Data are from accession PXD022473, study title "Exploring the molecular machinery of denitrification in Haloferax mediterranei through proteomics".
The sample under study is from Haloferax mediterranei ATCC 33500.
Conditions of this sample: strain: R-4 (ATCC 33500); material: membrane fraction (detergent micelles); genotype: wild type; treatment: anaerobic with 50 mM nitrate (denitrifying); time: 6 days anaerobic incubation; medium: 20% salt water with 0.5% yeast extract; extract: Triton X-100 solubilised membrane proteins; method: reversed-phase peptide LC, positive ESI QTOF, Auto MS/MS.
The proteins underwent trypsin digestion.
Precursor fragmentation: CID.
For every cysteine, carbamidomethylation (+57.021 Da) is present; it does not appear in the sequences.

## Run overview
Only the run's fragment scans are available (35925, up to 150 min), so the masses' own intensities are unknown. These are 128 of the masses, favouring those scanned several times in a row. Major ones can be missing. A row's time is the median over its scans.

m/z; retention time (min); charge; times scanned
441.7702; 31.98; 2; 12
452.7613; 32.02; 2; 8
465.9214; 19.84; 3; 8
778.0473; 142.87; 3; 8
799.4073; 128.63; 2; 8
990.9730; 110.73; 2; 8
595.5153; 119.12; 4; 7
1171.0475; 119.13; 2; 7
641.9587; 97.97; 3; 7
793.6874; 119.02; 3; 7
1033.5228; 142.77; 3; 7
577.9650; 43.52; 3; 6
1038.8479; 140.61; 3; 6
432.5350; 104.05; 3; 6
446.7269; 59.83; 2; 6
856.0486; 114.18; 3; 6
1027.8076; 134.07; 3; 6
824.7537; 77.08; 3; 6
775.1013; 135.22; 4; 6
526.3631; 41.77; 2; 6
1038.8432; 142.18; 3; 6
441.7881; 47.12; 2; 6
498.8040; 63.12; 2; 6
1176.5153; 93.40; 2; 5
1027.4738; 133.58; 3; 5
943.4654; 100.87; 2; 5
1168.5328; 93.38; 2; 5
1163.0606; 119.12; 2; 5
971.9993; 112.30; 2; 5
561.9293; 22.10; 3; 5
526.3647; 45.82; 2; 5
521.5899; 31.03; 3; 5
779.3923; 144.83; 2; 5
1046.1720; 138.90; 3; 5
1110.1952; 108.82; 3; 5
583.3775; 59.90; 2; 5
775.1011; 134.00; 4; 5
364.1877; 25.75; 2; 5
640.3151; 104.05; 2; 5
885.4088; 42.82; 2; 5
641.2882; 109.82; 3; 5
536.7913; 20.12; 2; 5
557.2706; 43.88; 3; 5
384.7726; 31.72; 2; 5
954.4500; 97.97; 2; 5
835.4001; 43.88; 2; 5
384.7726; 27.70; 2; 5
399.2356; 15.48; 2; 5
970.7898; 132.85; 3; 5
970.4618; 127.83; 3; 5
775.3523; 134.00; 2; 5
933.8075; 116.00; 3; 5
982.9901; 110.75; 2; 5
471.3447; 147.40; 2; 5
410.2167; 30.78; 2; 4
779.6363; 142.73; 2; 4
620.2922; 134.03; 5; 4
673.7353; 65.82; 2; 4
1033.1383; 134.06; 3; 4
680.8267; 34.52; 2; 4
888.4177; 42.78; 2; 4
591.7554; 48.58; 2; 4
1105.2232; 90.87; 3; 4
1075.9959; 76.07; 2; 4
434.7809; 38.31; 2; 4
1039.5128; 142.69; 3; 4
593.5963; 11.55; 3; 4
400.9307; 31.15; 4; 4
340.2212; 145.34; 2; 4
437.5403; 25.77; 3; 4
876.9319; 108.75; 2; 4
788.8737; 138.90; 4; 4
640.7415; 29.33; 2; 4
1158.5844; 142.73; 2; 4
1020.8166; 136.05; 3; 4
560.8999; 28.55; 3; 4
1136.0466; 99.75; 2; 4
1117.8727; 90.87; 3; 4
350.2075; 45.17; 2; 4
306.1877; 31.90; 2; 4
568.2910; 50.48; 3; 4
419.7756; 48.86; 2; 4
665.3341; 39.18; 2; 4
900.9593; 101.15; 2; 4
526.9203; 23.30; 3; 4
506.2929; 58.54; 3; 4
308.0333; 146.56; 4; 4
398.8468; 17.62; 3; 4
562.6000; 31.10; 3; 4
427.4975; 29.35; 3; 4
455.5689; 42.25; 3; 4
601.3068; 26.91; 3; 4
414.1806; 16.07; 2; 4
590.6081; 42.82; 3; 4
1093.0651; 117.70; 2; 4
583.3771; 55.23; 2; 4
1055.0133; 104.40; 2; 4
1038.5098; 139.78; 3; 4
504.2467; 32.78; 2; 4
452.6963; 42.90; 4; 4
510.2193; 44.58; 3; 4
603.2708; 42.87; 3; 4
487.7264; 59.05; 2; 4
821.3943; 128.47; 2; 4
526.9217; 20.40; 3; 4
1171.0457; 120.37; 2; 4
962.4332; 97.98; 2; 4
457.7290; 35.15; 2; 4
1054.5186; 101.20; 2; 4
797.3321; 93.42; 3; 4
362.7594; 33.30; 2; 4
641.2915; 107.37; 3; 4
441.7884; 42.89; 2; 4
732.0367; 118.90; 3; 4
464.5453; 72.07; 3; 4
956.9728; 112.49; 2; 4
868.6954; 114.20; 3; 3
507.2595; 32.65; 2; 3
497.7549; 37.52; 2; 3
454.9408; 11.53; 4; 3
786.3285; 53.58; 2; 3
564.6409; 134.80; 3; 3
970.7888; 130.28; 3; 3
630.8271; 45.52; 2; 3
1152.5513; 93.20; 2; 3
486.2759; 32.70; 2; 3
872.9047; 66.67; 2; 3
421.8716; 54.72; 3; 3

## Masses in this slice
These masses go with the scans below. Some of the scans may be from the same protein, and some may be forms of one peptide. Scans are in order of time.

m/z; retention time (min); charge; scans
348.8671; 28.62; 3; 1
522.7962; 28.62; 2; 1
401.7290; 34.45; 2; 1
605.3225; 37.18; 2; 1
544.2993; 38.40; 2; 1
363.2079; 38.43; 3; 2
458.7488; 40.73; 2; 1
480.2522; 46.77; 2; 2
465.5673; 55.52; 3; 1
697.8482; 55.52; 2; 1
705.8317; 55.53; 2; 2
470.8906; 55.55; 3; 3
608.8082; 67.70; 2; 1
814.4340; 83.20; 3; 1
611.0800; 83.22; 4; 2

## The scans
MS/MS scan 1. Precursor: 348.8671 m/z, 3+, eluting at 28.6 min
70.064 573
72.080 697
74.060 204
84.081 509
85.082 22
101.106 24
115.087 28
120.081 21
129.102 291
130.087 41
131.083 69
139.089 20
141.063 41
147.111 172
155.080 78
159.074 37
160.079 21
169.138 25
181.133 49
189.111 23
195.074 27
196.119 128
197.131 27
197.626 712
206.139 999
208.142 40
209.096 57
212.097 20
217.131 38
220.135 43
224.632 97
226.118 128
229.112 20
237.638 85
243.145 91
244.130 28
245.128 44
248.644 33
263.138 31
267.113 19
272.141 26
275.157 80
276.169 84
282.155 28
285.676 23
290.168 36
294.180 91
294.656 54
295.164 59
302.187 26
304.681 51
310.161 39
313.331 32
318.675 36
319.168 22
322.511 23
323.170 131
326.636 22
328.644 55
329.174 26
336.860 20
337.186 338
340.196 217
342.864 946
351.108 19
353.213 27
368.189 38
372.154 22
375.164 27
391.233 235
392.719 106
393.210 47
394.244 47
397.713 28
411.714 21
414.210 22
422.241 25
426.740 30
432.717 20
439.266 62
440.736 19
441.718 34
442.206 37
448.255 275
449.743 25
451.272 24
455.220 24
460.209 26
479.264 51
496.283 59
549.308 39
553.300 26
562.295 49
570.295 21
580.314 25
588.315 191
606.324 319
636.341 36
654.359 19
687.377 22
Fragment assignments:
y(1) +K	147.111
y(1)(2+)	74.060
y(2) +F	294.180
y(3) +P	391.233
y(3)(2+)	196.119
y(4) +G	448.255
y(4)(2+)	224.632
y(5) +T	549.308
y(5)(2+)	275.157
y(6) +G	606.324
b(2) +KN	243.145
b(3) +P	340.196
b(4) +V	439.266
b(4)(2+)	220.135
b(5) +G	496.283
b(5)(2+)	248.644
b(7) +TG	654.359
b(9)(2+) +PF	449.743
y(1)-H2O	129.102
y(1)-NH3	130.087
y(2)-H2O	276.169
y(6)-H2O	588.315
y(6)-H2O(2+)	294.656
y(7)-H2O	687.377
y(8)-H2O(2+)	392.719
y(8)-NH3(2+)	393.210
b(2)-NH3	226.118
b(3)-NH3	323.170
b(4)-NH3	422.241
b(5)-NH3	479.264
b(6)-NH3	580.314
b(6)-H2O(2+)	290.168
b(7)-H2O	636.341
b(7)-H2O(2+)	318.675
b(7)-NH3(2+)	319.168
b(9)-H2O(2+)	440.736
a(1)	101.106
precursor-H2O(3+)	342.864
internal GP	155.080
internal PF	245.128
internal NPVG	368.189
imm(P)	70.064
imm(V)	72.080
imm(K-NH3)	84.081
imm(F)	120.081
Rank 1: KNPVGTGPFK [99%]

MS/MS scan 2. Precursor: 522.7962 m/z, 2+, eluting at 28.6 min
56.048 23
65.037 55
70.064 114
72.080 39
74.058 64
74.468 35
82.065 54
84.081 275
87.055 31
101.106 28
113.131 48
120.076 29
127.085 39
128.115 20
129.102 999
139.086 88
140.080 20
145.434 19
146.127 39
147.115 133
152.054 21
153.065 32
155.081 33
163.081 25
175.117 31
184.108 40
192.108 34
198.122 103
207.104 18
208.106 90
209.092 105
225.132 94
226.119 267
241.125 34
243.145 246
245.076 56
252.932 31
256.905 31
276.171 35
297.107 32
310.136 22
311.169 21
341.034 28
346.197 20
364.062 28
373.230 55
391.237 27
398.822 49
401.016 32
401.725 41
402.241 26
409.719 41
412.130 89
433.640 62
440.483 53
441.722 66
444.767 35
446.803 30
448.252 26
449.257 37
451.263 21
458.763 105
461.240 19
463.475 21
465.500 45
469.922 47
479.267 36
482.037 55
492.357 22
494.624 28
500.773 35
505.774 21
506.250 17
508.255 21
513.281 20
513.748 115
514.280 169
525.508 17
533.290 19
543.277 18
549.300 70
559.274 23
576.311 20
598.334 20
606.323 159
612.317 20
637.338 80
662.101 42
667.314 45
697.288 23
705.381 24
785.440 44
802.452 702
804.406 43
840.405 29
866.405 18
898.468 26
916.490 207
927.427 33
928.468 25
The same neutral mass as scan 1, at another charge and at about the same time. The peaks in common include scan 1's b(2), y(1), y(3), y(4), y(5) and y(6).
Fragment assignments:
y(1) +K	147.115
y(3) +PF	391.237
y(4) +G	448.252
y(5) +T	549.300
y(6) +G	606.323
y(7) +V	705.381
y(8) +P	802.452
y(8)(2+)	401.725
y(9) +N	916.490
b(2) +KN	243.145
b(9)	898.468
y(1)-H2O	129.102
y(2)-H2O	276.171
b(2)-H2O	225.132
b(2)-NH3	226.119
b(5)-NH3	479.267
b(7)-NH3	637.338
a(1)	101.106
precursor-NH3(2+)	514.280
internal NPV	311.169
imm(P)	70.064
imm(V)	72.080
imm(K-NH3)	84.081
imm(N)	87.055
Rank 1: KNPVGTGPFK [99%]

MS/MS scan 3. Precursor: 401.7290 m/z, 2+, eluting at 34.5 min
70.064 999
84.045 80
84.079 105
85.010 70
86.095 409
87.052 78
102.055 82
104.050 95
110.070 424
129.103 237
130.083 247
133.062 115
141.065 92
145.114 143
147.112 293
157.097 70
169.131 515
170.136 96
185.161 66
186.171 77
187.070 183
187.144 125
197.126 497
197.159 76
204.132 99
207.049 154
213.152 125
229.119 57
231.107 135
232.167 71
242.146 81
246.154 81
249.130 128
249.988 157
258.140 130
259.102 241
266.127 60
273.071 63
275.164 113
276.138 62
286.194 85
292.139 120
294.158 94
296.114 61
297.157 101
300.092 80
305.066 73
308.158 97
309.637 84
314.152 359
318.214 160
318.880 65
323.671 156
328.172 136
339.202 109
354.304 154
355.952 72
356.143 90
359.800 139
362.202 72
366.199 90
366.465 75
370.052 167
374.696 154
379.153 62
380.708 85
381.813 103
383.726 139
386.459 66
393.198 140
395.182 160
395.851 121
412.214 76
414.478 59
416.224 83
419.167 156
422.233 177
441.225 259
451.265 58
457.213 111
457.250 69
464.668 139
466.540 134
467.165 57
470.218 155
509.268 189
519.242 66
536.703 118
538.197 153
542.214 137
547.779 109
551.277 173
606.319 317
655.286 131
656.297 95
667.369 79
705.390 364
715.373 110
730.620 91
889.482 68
Relative to scan 2, the neutral mass is about 242.13 Da lighter. The peaks in common include scan 2's y(1), y(6) and y(7).
Fragment assignments:
y(1) +K	147.112
y(6)	606.319
y(7) +V	705.390
b(2) +PV	197.126
b(5) +GTG	412.214
b(6) +P	509.268
y(1)-NH3	130.083
a(2)	169.131
internal VGT	258.140
imm(P)	70.064
imm(K-NH3)	84.079
a(2)+i	170.136
Rank 1: PVGTGPFK [95%]

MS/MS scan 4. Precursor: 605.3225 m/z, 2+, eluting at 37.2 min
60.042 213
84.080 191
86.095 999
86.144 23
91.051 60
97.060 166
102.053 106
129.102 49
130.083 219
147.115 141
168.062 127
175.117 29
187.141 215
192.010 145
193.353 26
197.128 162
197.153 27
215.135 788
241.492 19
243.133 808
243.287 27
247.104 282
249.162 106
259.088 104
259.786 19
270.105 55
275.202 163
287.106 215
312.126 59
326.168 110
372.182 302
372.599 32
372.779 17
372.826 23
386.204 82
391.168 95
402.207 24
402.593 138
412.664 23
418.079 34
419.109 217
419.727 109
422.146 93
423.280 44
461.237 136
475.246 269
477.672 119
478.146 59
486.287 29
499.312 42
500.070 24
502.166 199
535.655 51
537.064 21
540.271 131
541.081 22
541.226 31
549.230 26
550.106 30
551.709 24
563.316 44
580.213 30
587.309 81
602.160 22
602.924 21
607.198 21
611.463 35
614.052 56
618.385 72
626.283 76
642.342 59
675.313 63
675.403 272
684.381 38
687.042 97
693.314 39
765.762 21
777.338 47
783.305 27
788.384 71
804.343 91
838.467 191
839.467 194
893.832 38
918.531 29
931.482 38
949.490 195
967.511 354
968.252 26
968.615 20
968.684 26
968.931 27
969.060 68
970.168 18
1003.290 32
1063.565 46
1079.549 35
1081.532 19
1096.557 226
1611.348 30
Fragment assignments:
y(1) +K	147.115
y(5)	618.385
y(6) +G	675.403
y(7) +Y	838.467
y(8) +E	967.511
y(9) +E	1096.557
b(2) +IE	243.133
b(3) +E	372.182
b(6) +YGT	693.314
y(1)-H2O	129.102
y(8)-H2O	949.490
y(8)-H2O(2+)	475.246
y(9)-NH3(2+)	540.271
b(7)-H2O	804.343
imm(K-NH3)	84.080
imm(L/I)	86.095
y(7)+i	839.467
Rank 1: IEEYGTELKK [99%]

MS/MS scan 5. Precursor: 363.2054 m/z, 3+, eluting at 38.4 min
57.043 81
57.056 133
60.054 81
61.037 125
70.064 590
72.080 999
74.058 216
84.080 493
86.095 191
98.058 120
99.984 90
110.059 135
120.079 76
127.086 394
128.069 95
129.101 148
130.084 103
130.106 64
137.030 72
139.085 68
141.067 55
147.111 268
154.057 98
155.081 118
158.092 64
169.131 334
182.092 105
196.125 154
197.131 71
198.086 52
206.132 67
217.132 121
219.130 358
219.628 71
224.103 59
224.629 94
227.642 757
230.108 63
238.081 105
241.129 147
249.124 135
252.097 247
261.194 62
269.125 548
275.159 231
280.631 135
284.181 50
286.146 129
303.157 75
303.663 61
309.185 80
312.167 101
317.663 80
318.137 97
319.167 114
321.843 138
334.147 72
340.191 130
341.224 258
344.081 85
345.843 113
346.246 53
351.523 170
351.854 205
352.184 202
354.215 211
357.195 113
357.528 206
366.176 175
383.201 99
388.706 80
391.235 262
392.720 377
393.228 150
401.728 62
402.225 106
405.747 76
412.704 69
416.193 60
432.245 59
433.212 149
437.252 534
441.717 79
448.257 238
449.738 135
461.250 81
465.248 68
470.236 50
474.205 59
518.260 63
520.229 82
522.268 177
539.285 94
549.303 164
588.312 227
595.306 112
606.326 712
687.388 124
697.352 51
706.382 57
Compared with scan 1, the neutral mass is about 43.01 Da heavier. The peaks in common include that scan's y(1), y(1)(2+), y(3), y(4), y(4)(2+), y(5), y(5)(2+) and y(6). Moved by the same mass: that scan's b(3) to 383.201, b(5) to 539.285.
Fragment assignments:
y(1) +K	147.111
y(1)(2+)	74.058
y(3) +PF	391.235
y(4) +G	448.257
y(4)(2+)	224.629
y(5) +T	549.303
y(5)(2+)	275.159
y(6) +G	606.326
y(6)(2+)	303.663
y(8)(2+) +PV	401.728
b(2) +K[+43.0058]N	286.146
b(3) +P	383.201
b(5) +VG	539.285
b(7) +TG	697.352
y(1)-H2O	129.101
y(1)-NH3	130.084
y(6)-H2O	588.312
y(7)-H2O	687.388
y(8)-H2O(2+)	392.720
y(9)-H2O(2+)	449.738
b(2)-NH3	269.125
b(3)-NH3	366.176
b(4)-NH3	465.248
b(5)-NH3	522.268
b(6)-NH3(2+)	312.167
b(8)-H2O(2+)	388.706
precursor-H2O(3+)	357.195
precursor-NH3(3+)	357.528
internal GP-CO	127.086
internal GP	155.081
imm(P)	70.064
imm(V)	72.080
imm(K-NH3)	84.080
imm(F)	120.079
Rank 1: K[+43.0058]NPVGTGPFK [85%]; [+43.0058]-KNPVGTGPFK [5%]
Same sequence; the site is what is uncertain.

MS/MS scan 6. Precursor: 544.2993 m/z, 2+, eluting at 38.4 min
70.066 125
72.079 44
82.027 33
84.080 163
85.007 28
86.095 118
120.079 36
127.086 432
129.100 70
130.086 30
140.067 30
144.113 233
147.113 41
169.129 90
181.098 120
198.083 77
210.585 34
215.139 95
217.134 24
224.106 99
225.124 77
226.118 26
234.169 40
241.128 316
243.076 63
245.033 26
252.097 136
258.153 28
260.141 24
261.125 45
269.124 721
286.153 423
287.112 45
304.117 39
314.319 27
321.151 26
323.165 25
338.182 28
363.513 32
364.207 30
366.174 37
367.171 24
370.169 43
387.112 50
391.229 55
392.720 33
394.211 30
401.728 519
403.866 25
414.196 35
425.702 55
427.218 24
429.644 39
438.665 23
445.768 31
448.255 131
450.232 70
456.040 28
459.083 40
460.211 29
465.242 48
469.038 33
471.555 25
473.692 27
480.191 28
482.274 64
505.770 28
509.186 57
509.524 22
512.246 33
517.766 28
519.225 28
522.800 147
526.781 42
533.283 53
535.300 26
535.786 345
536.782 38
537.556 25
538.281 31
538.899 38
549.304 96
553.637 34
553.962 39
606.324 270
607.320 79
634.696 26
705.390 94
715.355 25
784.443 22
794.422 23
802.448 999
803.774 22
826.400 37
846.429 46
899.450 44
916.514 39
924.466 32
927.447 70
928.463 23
Same neutral mass as scan 5, in a different charge state and at about the same time. Recurring here: scan 5's b(2), y(1), y(3), y(4), y(5), y(6) and y(8)(2+).
Fragment assignments:
y(1) +K	147.113
y(3) +PF	391.229
y(4) +G	448.255
y(5) +T	549.304
y(6) +G	606.324
y(7) +V	705.390
y(8) +P	802.448
y(8)(2+)	401.728
b(2) +K[+43.0058]N	286.153
b(4) +PV	482.274
b(8)	794.422
y(1)-NH3	130.086
y(8)-H2O	784.443
y(8)-H2O(2+)	392.720
y(9)-NH3	899.450
y(9)-NH3(2+)	450.232
b(2)-NH3	269.124
b(3)-NH3	366.174
b(4)-NH3	465.242
b(9)-NH3	924.466
a(1)	144.113
a(2)	258.153
precursor-H2O(2+)	535.300
precursor-NH3(2+)	535.786
imm(P)	70.066
imm(V)	72.079
imm(K-NH3)	84.080
imm(F)	120.079
Rank 1: K[+43.0058]NPVGTGPFK [90%]

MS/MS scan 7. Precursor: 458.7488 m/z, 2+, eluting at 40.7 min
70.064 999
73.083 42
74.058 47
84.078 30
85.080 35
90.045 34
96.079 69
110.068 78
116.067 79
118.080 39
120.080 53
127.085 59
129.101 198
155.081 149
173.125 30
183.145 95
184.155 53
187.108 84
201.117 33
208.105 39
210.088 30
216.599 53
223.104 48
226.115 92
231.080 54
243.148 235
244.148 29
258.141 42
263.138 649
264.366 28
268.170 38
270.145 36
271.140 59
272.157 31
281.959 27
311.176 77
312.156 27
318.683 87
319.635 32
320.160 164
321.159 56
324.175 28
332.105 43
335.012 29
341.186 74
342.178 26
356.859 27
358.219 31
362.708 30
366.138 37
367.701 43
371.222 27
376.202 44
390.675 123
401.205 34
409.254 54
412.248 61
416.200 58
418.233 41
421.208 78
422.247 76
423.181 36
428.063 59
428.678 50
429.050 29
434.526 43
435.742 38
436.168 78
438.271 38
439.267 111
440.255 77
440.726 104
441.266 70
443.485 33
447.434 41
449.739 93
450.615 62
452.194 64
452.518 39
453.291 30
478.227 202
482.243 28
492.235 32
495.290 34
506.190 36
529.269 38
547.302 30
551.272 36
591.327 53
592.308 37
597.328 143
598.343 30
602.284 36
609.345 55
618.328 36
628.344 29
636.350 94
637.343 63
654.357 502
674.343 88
Compared with scan 2, this peptide measures about 128.09 Da lighter. The peaks in common include scan 2's b(2). Moved by the same mass: scan 2's y(3) to 263.138 (y(2) here), y(4) to 320.160 (y(3) here), y(5) to 421.208 (y(4) here), y(6) to 478.227 (y(5) here), y(8) to 674.343 (y(7) here).
Fragment assignments:
y(2) +PF	263.138
y(3) +G	320.160
y(4) +T	421.208
y(5) +G	478.227
y(7) +PV	674.343
b(2) +KN	243.148
b(4) +PV	439.267
b(6) +GT	597.328
b(7) +G	654.357
b(8)(2+) +P	376.202
b(2)-NH3	226.115
b(4)-NH3	422.247
b(7)-H2O	636.350
b(7)-NH3	637.343
b(7)-H2O(2+)	318.683
b(8)-NH3(2+)	367.701
precursor-H2O(2+)	449.739
internal GP-CO	127.085
internal GP	155.081
internal VGT	258.141
imm(P)	70.064
imm(T)	74.058
imm(F)	120.080
Rank 1: KNPVGTGPF [99%]

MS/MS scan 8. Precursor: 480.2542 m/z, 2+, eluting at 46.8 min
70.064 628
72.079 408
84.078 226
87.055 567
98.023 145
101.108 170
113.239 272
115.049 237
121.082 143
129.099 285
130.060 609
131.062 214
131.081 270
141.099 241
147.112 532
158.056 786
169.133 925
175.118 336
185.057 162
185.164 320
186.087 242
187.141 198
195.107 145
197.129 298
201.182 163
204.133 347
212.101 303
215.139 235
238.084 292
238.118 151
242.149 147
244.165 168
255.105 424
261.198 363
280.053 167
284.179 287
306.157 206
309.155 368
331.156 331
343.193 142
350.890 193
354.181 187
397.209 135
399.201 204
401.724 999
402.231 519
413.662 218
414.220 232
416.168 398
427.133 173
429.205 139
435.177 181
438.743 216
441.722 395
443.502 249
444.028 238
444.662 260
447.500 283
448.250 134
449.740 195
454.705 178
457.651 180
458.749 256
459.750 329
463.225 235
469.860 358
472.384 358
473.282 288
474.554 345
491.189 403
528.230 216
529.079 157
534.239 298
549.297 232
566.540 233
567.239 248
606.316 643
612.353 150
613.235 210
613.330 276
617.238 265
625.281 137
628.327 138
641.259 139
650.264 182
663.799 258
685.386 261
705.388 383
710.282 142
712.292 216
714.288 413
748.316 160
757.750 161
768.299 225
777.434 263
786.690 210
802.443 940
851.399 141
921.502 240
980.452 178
Against scan 6, the neutral mass is about 128.09 Da lighter. Shared peaks include scan 6's y(1), y(4), y(5), y(6), y(7), y(8) and y(8)(2+). Moved by the same mass: scan 6's b(4) to 354.181 (b(3) here).
Fragment assignments:
y(1) +K	147.112
y(4) +GPF	448.250
y(5) +T	549.297
y(6) +G	606.316
y(7) +V	705.388
y(8) +P	802.443
y(8)(2+)	401.724
b(1) +[+43.0058]-N	158.056
b(2) +P	255.105
b(3) +V	354.181
b(2)-NH3	238.084
a(1)	130.060
imm(P)	70.064
imm(V)	72.079
imm(N)	87.055
Rank 1: [+43.0058]-NPVGTGPFK [85%]

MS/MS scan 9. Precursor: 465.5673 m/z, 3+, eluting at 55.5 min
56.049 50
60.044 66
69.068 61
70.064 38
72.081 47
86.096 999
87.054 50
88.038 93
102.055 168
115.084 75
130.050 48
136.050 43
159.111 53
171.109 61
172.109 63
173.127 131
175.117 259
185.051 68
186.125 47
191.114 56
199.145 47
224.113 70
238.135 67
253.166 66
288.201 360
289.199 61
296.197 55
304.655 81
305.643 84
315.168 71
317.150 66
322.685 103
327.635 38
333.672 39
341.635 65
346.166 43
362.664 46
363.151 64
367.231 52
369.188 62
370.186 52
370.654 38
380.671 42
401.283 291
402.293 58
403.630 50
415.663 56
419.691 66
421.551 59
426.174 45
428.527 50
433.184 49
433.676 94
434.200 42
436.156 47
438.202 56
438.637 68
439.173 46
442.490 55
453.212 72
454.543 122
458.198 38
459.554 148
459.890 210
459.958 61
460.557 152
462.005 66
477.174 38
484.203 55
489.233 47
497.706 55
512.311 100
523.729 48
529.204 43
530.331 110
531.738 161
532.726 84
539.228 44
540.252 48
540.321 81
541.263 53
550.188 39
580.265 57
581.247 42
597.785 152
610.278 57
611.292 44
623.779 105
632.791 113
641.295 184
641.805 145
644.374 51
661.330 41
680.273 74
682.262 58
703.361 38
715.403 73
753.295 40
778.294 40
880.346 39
Fragment assignments:
y(1) +R	175.117
y(2) +I	288.201
y(3) +I	401.283
y(4) +E	530.331
y(5) +N	644.374
y(5)(2+)	322.685
y(6) +A	715.403
y(10)(2+)	597.785
y(11)(2+) +S	641.295
b(3) +LSN	315.168
b(6) +LD[+21.9819]D	680.273
y(4)-H2O	512.311
y(11)-NH3(2+)	632.791
a(2)	173.127
precursor-H2O(3+)	459.554
precursor-NH3(3+)	459.890
imm(S)	60.044
imm(L/I)	86.096
imm(N)	87.054
imm(D)	88.038
imm(E)	102.055
Rank 1: LSNLDDANEIIR, carrying a sodium ion in place of a proton (+21.982 Da) at an undetermined site [90%]

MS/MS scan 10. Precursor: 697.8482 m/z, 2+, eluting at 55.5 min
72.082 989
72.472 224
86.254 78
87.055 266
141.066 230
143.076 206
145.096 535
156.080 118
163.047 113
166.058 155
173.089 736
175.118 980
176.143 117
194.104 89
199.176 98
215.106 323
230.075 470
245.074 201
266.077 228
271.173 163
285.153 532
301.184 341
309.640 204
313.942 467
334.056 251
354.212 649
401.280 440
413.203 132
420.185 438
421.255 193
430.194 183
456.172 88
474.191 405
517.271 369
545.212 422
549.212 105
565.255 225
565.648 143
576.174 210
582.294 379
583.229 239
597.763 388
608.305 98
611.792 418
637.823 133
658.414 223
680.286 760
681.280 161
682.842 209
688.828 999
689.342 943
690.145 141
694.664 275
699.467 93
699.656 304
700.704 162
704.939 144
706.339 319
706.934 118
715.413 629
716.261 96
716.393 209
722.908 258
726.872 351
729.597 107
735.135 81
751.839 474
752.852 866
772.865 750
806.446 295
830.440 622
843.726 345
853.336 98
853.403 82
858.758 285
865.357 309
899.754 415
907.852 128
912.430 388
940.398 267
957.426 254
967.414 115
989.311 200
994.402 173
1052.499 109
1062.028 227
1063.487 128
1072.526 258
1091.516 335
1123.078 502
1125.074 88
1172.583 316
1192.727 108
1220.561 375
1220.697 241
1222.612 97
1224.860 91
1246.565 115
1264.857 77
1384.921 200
Fragment assignments: no ion series assigned
Rank 1: none found

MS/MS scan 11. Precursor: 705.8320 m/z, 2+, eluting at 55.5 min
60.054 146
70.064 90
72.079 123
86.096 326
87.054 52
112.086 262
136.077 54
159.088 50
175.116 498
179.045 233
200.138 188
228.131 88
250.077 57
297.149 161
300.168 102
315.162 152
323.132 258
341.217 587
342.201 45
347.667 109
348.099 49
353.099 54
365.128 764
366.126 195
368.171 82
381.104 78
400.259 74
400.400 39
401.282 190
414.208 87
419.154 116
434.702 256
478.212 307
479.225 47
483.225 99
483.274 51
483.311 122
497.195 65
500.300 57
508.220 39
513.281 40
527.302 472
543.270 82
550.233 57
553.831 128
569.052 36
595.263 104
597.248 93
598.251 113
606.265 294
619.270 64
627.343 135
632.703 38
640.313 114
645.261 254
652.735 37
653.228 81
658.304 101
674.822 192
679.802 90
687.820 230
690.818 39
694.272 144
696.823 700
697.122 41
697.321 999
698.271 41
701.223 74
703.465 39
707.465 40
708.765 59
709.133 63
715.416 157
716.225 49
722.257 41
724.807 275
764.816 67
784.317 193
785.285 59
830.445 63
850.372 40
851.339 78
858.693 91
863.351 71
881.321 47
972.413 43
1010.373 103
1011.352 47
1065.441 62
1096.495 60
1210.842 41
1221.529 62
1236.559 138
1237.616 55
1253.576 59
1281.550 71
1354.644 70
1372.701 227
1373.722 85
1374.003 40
Fragment assignments:
y(1) +R	175.116
y(3) +II	401.282
y(6) +ANE	715.416
y(7) +D	830.445
y(9) +LD[+37.9469]	1096.495
b(3) +LSN	315.162
b(8)	881.321
b(9) +E	1010.373
b(11) +II	1236.559
y(5)-NH3	627.343
y(10)-NH3(2+)	597.248
precursor-H2O(2+)	696.823
precursor-NH3(2+)	697.321
imm(L/I)	86.096
imm(N)	87.054
imm(R-NH3)	112.086
Rank 1: LSNLDDANEIIR, carrying a calcium ion in place of two protons (+37.947 Da) at an undetermined site [25%]

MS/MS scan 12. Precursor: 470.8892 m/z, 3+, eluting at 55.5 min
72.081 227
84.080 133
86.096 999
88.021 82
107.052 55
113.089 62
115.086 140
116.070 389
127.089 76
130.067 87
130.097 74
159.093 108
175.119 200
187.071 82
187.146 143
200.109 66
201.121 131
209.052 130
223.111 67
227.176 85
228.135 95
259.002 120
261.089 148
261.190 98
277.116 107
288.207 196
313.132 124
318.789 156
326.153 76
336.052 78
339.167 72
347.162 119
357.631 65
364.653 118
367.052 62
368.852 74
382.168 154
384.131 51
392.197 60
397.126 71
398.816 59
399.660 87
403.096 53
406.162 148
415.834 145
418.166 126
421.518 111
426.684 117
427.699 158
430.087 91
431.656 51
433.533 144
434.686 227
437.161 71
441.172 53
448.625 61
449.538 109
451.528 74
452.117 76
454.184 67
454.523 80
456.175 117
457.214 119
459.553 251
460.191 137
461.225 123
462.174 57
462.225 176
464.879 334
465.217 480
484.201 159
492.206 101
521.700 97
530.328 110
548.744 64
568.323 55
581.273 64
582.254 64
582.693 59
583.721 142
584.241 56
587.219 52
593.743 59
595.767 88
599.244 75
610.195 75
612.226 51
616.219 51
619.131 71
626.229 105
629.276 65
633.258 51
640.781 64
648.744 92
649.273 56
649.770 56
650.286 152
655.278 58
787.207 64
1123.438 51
Fragment assignments:
y(1) +R	175.119
y(2) +I	288.207
y(4) +EI	530.328
y(8)(2+)	492.206
y(9)(2+) +L	548.744
y(11)(2+) +SN	649.273
b(2) +LS	201.121
b(10)	1123.438
y(11)-NH3(2+)	640.781
precursor-H2O(3+)	464.879
precursor-NH3(3+)	465.217
imm(L/I)	86.096
y(11)(2+)+i	649.770
Rank 1: LSNLDDANEIIR, carrying a calcium ion in place of two protons (+37.947 Da) at an undetermined site [30%]

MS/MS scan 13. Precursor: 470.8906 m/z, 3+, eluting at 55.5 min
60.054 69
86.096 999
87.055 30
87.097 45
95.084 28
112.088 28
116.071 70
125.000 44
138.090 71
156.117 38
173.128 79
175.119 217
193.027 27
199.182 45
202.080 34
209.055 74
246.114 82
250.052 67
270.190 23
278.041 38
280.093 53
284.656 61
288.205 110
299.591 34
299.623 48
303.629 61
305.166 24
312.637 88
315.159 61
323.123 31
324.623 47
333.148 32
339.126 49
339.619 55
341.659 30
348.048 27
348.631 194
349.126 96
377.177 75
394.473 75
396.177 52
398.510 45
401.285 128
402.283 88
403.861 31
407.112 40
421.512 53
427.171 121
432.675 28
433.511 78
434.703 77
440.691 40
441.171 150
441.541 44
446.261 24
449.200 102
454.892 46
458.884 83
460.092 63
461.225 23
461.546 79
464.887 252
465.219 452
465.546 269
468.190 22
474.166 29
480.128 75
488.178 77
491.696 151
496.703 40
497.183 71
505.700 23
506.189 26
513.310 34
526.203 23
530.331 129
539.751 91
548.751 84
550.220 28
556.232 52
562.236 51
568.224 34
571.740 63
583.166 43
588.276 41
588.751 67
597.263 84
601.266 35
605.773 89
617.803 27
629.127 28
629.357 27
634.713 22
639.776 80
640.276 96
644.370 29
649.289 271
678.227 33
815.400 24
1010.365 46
Against scan 9, the neutral mass is about 15.97 Da heavier. Recurring here: that scan's y(1), y(2), y(3), y(4) and y(5). Shifted by that mass, divided by the ion's charge: scan 9's y(10)(2+) to 605.773, y(11)(2+) to 649.289.
Fragment assignments:
y(1) +R	175.119
y(2) +I	288.205
y(3) +I	401.285
y(4) +E	530.331
y(5) +N	644.370
y(7)(2+) +D[+37.9469]A	434.703
y(9)(2+) +LD	548.751
y(10)(2+) +N	605.773
y(11)(2+) +S	649.289
b(9)	1010.365
y(2)-H2O	270.190
y(4)-NH3	513.310
y(9)-H2O(2+)	539.751
y(10)-NH3(2+)	597.263
y(11)-H2O(2+)	640.276
a(2)	173.128
precursor-H2O(3+)	464.887
precursor-NH3(3+)	465.219
internal SN	202.080
imm(L/I)	86.096
imm(N)	87.055
imm(R-NH3)	112.088
Rank 1: LSNLDDANEIIR and a calcium ion in place of two protons (+37.947 Da), position not fixed by the fragments [90%]

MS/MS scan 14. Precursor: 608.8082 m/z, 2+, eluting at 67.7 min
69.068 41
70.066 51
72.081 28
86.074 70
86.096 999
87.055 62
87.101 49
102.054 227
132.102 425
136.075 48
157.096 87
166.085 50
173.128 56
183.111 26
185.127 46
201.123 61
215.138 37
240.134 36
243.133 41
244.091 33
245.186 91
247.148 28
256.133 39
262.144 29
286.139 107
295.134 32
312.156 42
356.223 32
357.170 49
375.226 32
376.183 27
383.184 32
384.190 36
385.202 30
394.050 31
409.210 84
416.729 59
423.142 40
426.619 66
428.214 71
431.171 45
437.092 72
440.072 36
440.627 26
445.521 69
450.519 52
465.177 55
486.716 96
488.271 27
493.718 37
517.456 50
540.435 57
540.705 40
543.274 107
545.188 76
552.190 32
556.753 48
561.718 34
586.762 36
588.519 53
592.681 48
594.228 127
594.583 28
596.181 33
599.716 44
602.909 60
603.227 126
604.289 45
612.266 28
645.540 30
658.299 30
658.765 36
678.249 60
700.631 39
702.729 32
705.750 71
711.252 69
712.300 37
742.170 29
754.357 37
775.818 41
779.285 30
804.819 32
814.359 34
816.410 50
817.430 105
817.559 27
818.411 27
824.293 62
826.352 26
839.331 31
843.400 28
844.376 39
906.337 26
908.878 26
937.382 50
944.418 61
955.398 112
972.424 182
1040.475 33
Fragment assignments:
y(1) +I	132.102
y(2) +I	245.186
y(4) +NE	488.271
b(2) +LS	201.123
b(5) +NLD	543.274
b(6) +D	658.299
b(9) +ANE	972.424
y(3)-H2O	356.223
b(2)-H2O	183.111
b(8)-NH3	826.352
b(9)-NH3	955.398
a(2)	173.128
internal ANEI	428.214
imm(L/I)	86.096
imm(N)	87.055
imm(E)	102.054
Rank 1: LSNLDDANEII [99%]

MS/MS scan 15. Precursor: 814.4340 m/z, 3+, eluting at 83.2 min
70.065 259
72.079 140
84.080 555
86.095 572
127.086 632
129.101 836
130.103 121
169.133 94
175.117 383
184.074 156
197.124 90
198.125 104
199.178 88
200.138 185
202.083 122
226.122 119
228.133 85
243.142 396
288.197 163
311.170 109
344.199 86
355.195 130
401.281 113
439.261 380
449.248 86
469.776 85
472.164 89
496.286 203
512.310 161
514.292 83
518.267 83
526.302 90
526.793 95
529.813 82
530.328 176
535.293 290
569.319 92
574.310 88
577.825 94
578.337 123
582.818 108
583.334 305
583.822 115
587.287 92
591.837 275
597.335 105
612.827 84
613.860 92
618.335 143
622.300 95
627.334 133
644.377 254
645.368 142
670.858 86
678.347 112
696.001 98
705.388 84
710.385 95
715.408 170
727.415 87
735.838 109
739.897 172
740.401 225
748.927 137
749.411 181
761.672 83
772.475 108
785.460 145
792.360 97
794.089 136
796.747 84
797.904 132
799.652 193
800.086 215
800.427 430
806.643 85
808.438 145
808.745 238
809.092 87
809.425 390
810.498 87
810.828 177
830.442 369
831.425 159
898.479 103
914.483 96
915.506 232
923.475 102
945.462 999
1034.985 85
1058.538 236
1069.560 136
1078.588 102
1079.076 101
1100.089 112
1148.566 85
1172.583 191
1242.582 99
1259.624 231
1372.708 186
Relative to scan 1, this peptide measures about 1396.70 Da heavier. Recurring here: scan 1's b(2), b(4) and b(5).
Fragment assignments:
y(1) +R	175.117
y(3) +II	401.281
y(4) +E	530.328
y(5) +N	644.377
y(6) +A	715.408
y(7) +D	830.442
y(8) +D	945.462
y(9) +L	1058.538
y(10) +N	1172.583
y(11) +S	1259.624
y(12) +L	1372.708
y(20)(2+)	1100.089
b(2) +KN	243.142
b(4) +PV	439.261
b(5) +G	496.286
b(6) +T	597.335
b(9) +GPF	898.479
b(10) +K[+43.0058]	1069.560
b(10)(2+)	535.293
b(11)(2+) +L	591.837
b(14)(2+) +SNL	748.927
y(4)-H2O	512.310
y(5)-NH3	627.334
y(11)-NH3	1242.582
y(12)-NH3(2+)	678.347
y(16)-NH3(2+)	914.483
y(21)-NH3(2+)	1148.566
b(2)-NH3	226.122
b(14)-H2O(2+)	739.897
b(14)-NH3(2+)	740.401
b(15)-NH3(2+)	797.904
precursor-H2O(3+)	808.438
precursor-NH3(3+)	808.745
internal NL-CO	200.138
internal SN	202.083
internal NL	228.133
internal NPV	311.170
internal PVGT	355.195
imm(P)	70.065
imm(V)	72.079
imm(K-NH3)	84.080
imm(L/I)	86.095
Rank 1: KNPVGTGPFK[+43.0058]LSNLDDANEIIR [90%]

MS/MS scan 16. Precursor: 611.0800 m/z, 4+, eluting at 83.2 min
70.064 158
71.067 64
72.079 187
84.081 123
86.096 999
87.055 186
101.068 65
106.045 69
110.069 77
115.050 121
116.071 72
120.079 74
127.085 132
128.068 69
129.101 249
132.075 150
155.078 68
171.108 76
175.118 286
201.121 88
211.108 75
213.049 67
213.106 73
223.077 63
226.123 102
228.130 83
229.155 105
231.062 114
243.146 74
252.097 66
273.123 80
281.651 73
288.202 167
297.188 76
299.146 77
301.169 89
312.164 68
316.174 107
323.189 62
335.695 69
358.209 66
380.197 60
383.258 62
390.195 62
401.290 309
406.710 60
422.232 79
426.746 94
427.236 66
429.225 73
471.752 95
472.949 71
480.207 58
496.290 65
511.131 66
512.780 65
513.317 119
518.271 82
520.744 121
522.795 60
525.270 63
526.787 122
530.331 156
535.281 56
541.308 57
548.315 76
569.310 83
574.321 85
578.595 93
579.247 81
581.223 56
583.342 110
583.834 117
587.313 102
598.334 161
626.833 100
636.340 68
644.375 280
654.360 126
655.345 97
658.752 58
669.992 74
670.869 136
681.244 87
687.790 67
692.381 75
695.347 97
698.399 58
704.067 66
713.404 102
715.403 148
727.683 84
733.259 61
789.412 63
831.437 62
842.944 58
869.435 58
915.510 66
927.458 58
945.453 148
The same neutral mass as scan 15, in a different charge state and at about the same time. Shared peaks include that scan's b(2), b(5), y(1), y(3), y(4), y(5), y(6) and y(8).
Fragment assignments:
y(1) +R	175.118
y(2) +I	288.202
y(3) +I	401.290
y(4) +E	530.331
y(5) +N	644.375
y(6) +A	715.403
y(6)(2+)	358.209
y(8) +DD	945.453
b(2) +KN	243.146
b(5) +PVG	496.290
b(7) +TG	654.360
b(13)(2+)	692.381
y(7)-H2O(2+)	406.710
y(8)-H2O	927.458
b(2)-NH3	226.123
b(4)-NH3	422.232
b(7)-H2O	636.340
b(10)-NH3(2+)	526.787
b(12)-NH3(2+)	626.833
imm(P)	70.064
imm(V)	72.079
imm(K-NH3)	84.081
imm(L/I)	86.096
imm(N)	87.055
imm(F)	120.079
Rank 1: KNPVGTGPFK[+43.0058]LSNLDDANEIIR [85%]

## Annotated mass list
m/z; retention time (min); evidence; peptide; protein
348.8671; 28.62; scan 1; KNPVGTGPFK; oppA
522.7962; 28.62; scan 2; KNPVGTGPFK; oppA
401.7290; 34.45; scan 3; PVGTGPFK; oppA
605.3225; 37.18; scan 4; IEEYGTELKK; oppA
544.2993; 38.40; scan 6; K[+43.0058]NPVGTGPFK; oppA
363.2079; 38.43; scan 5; K[+43.0058]NPVGTGPFK (site uncertain); oppA
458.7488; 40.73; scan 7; KNPVGTGPF; oppA
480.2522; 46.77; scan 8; [+43.0058]-NPVGTGPFK; oppA
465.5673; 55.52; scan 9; LSNLDDANEIIR + a sodium ion in place of a proton (+21.982 Da) (site open); oppA
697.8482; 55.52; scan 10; not assigned; -
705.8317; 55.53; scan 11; LSNLDDANEIIR with a calcium ion in place of two protons (+37.947 Da); the site is not settled (only a guess); oppA, if the peptide is right
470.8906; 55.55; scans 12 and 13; LSNLDDANEIIR with a calcium ion in place of two protons (+37.947 Da); the site is not settled; oppA
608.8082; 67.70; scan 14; LSNLDDANEII; oppA
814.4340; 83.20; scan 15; KNPVGTGPFK[+43.0058]LSNLDDANEIIR; oppA
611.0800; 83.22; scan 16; KNPVGTGPFK[+43.0058]LSNLDDANEIIR; oppA

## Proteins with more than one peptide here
- Scans 1, 2, 3, 4, 5, 6, 7, 8, 9, 13, 14, 15 and 16: 8 peptides of ABC transporter substrate-binding protein (oppA, I3R270). These scans cover residues 214-244 of its 572 residues. Scans 11 and 12 may belong here too.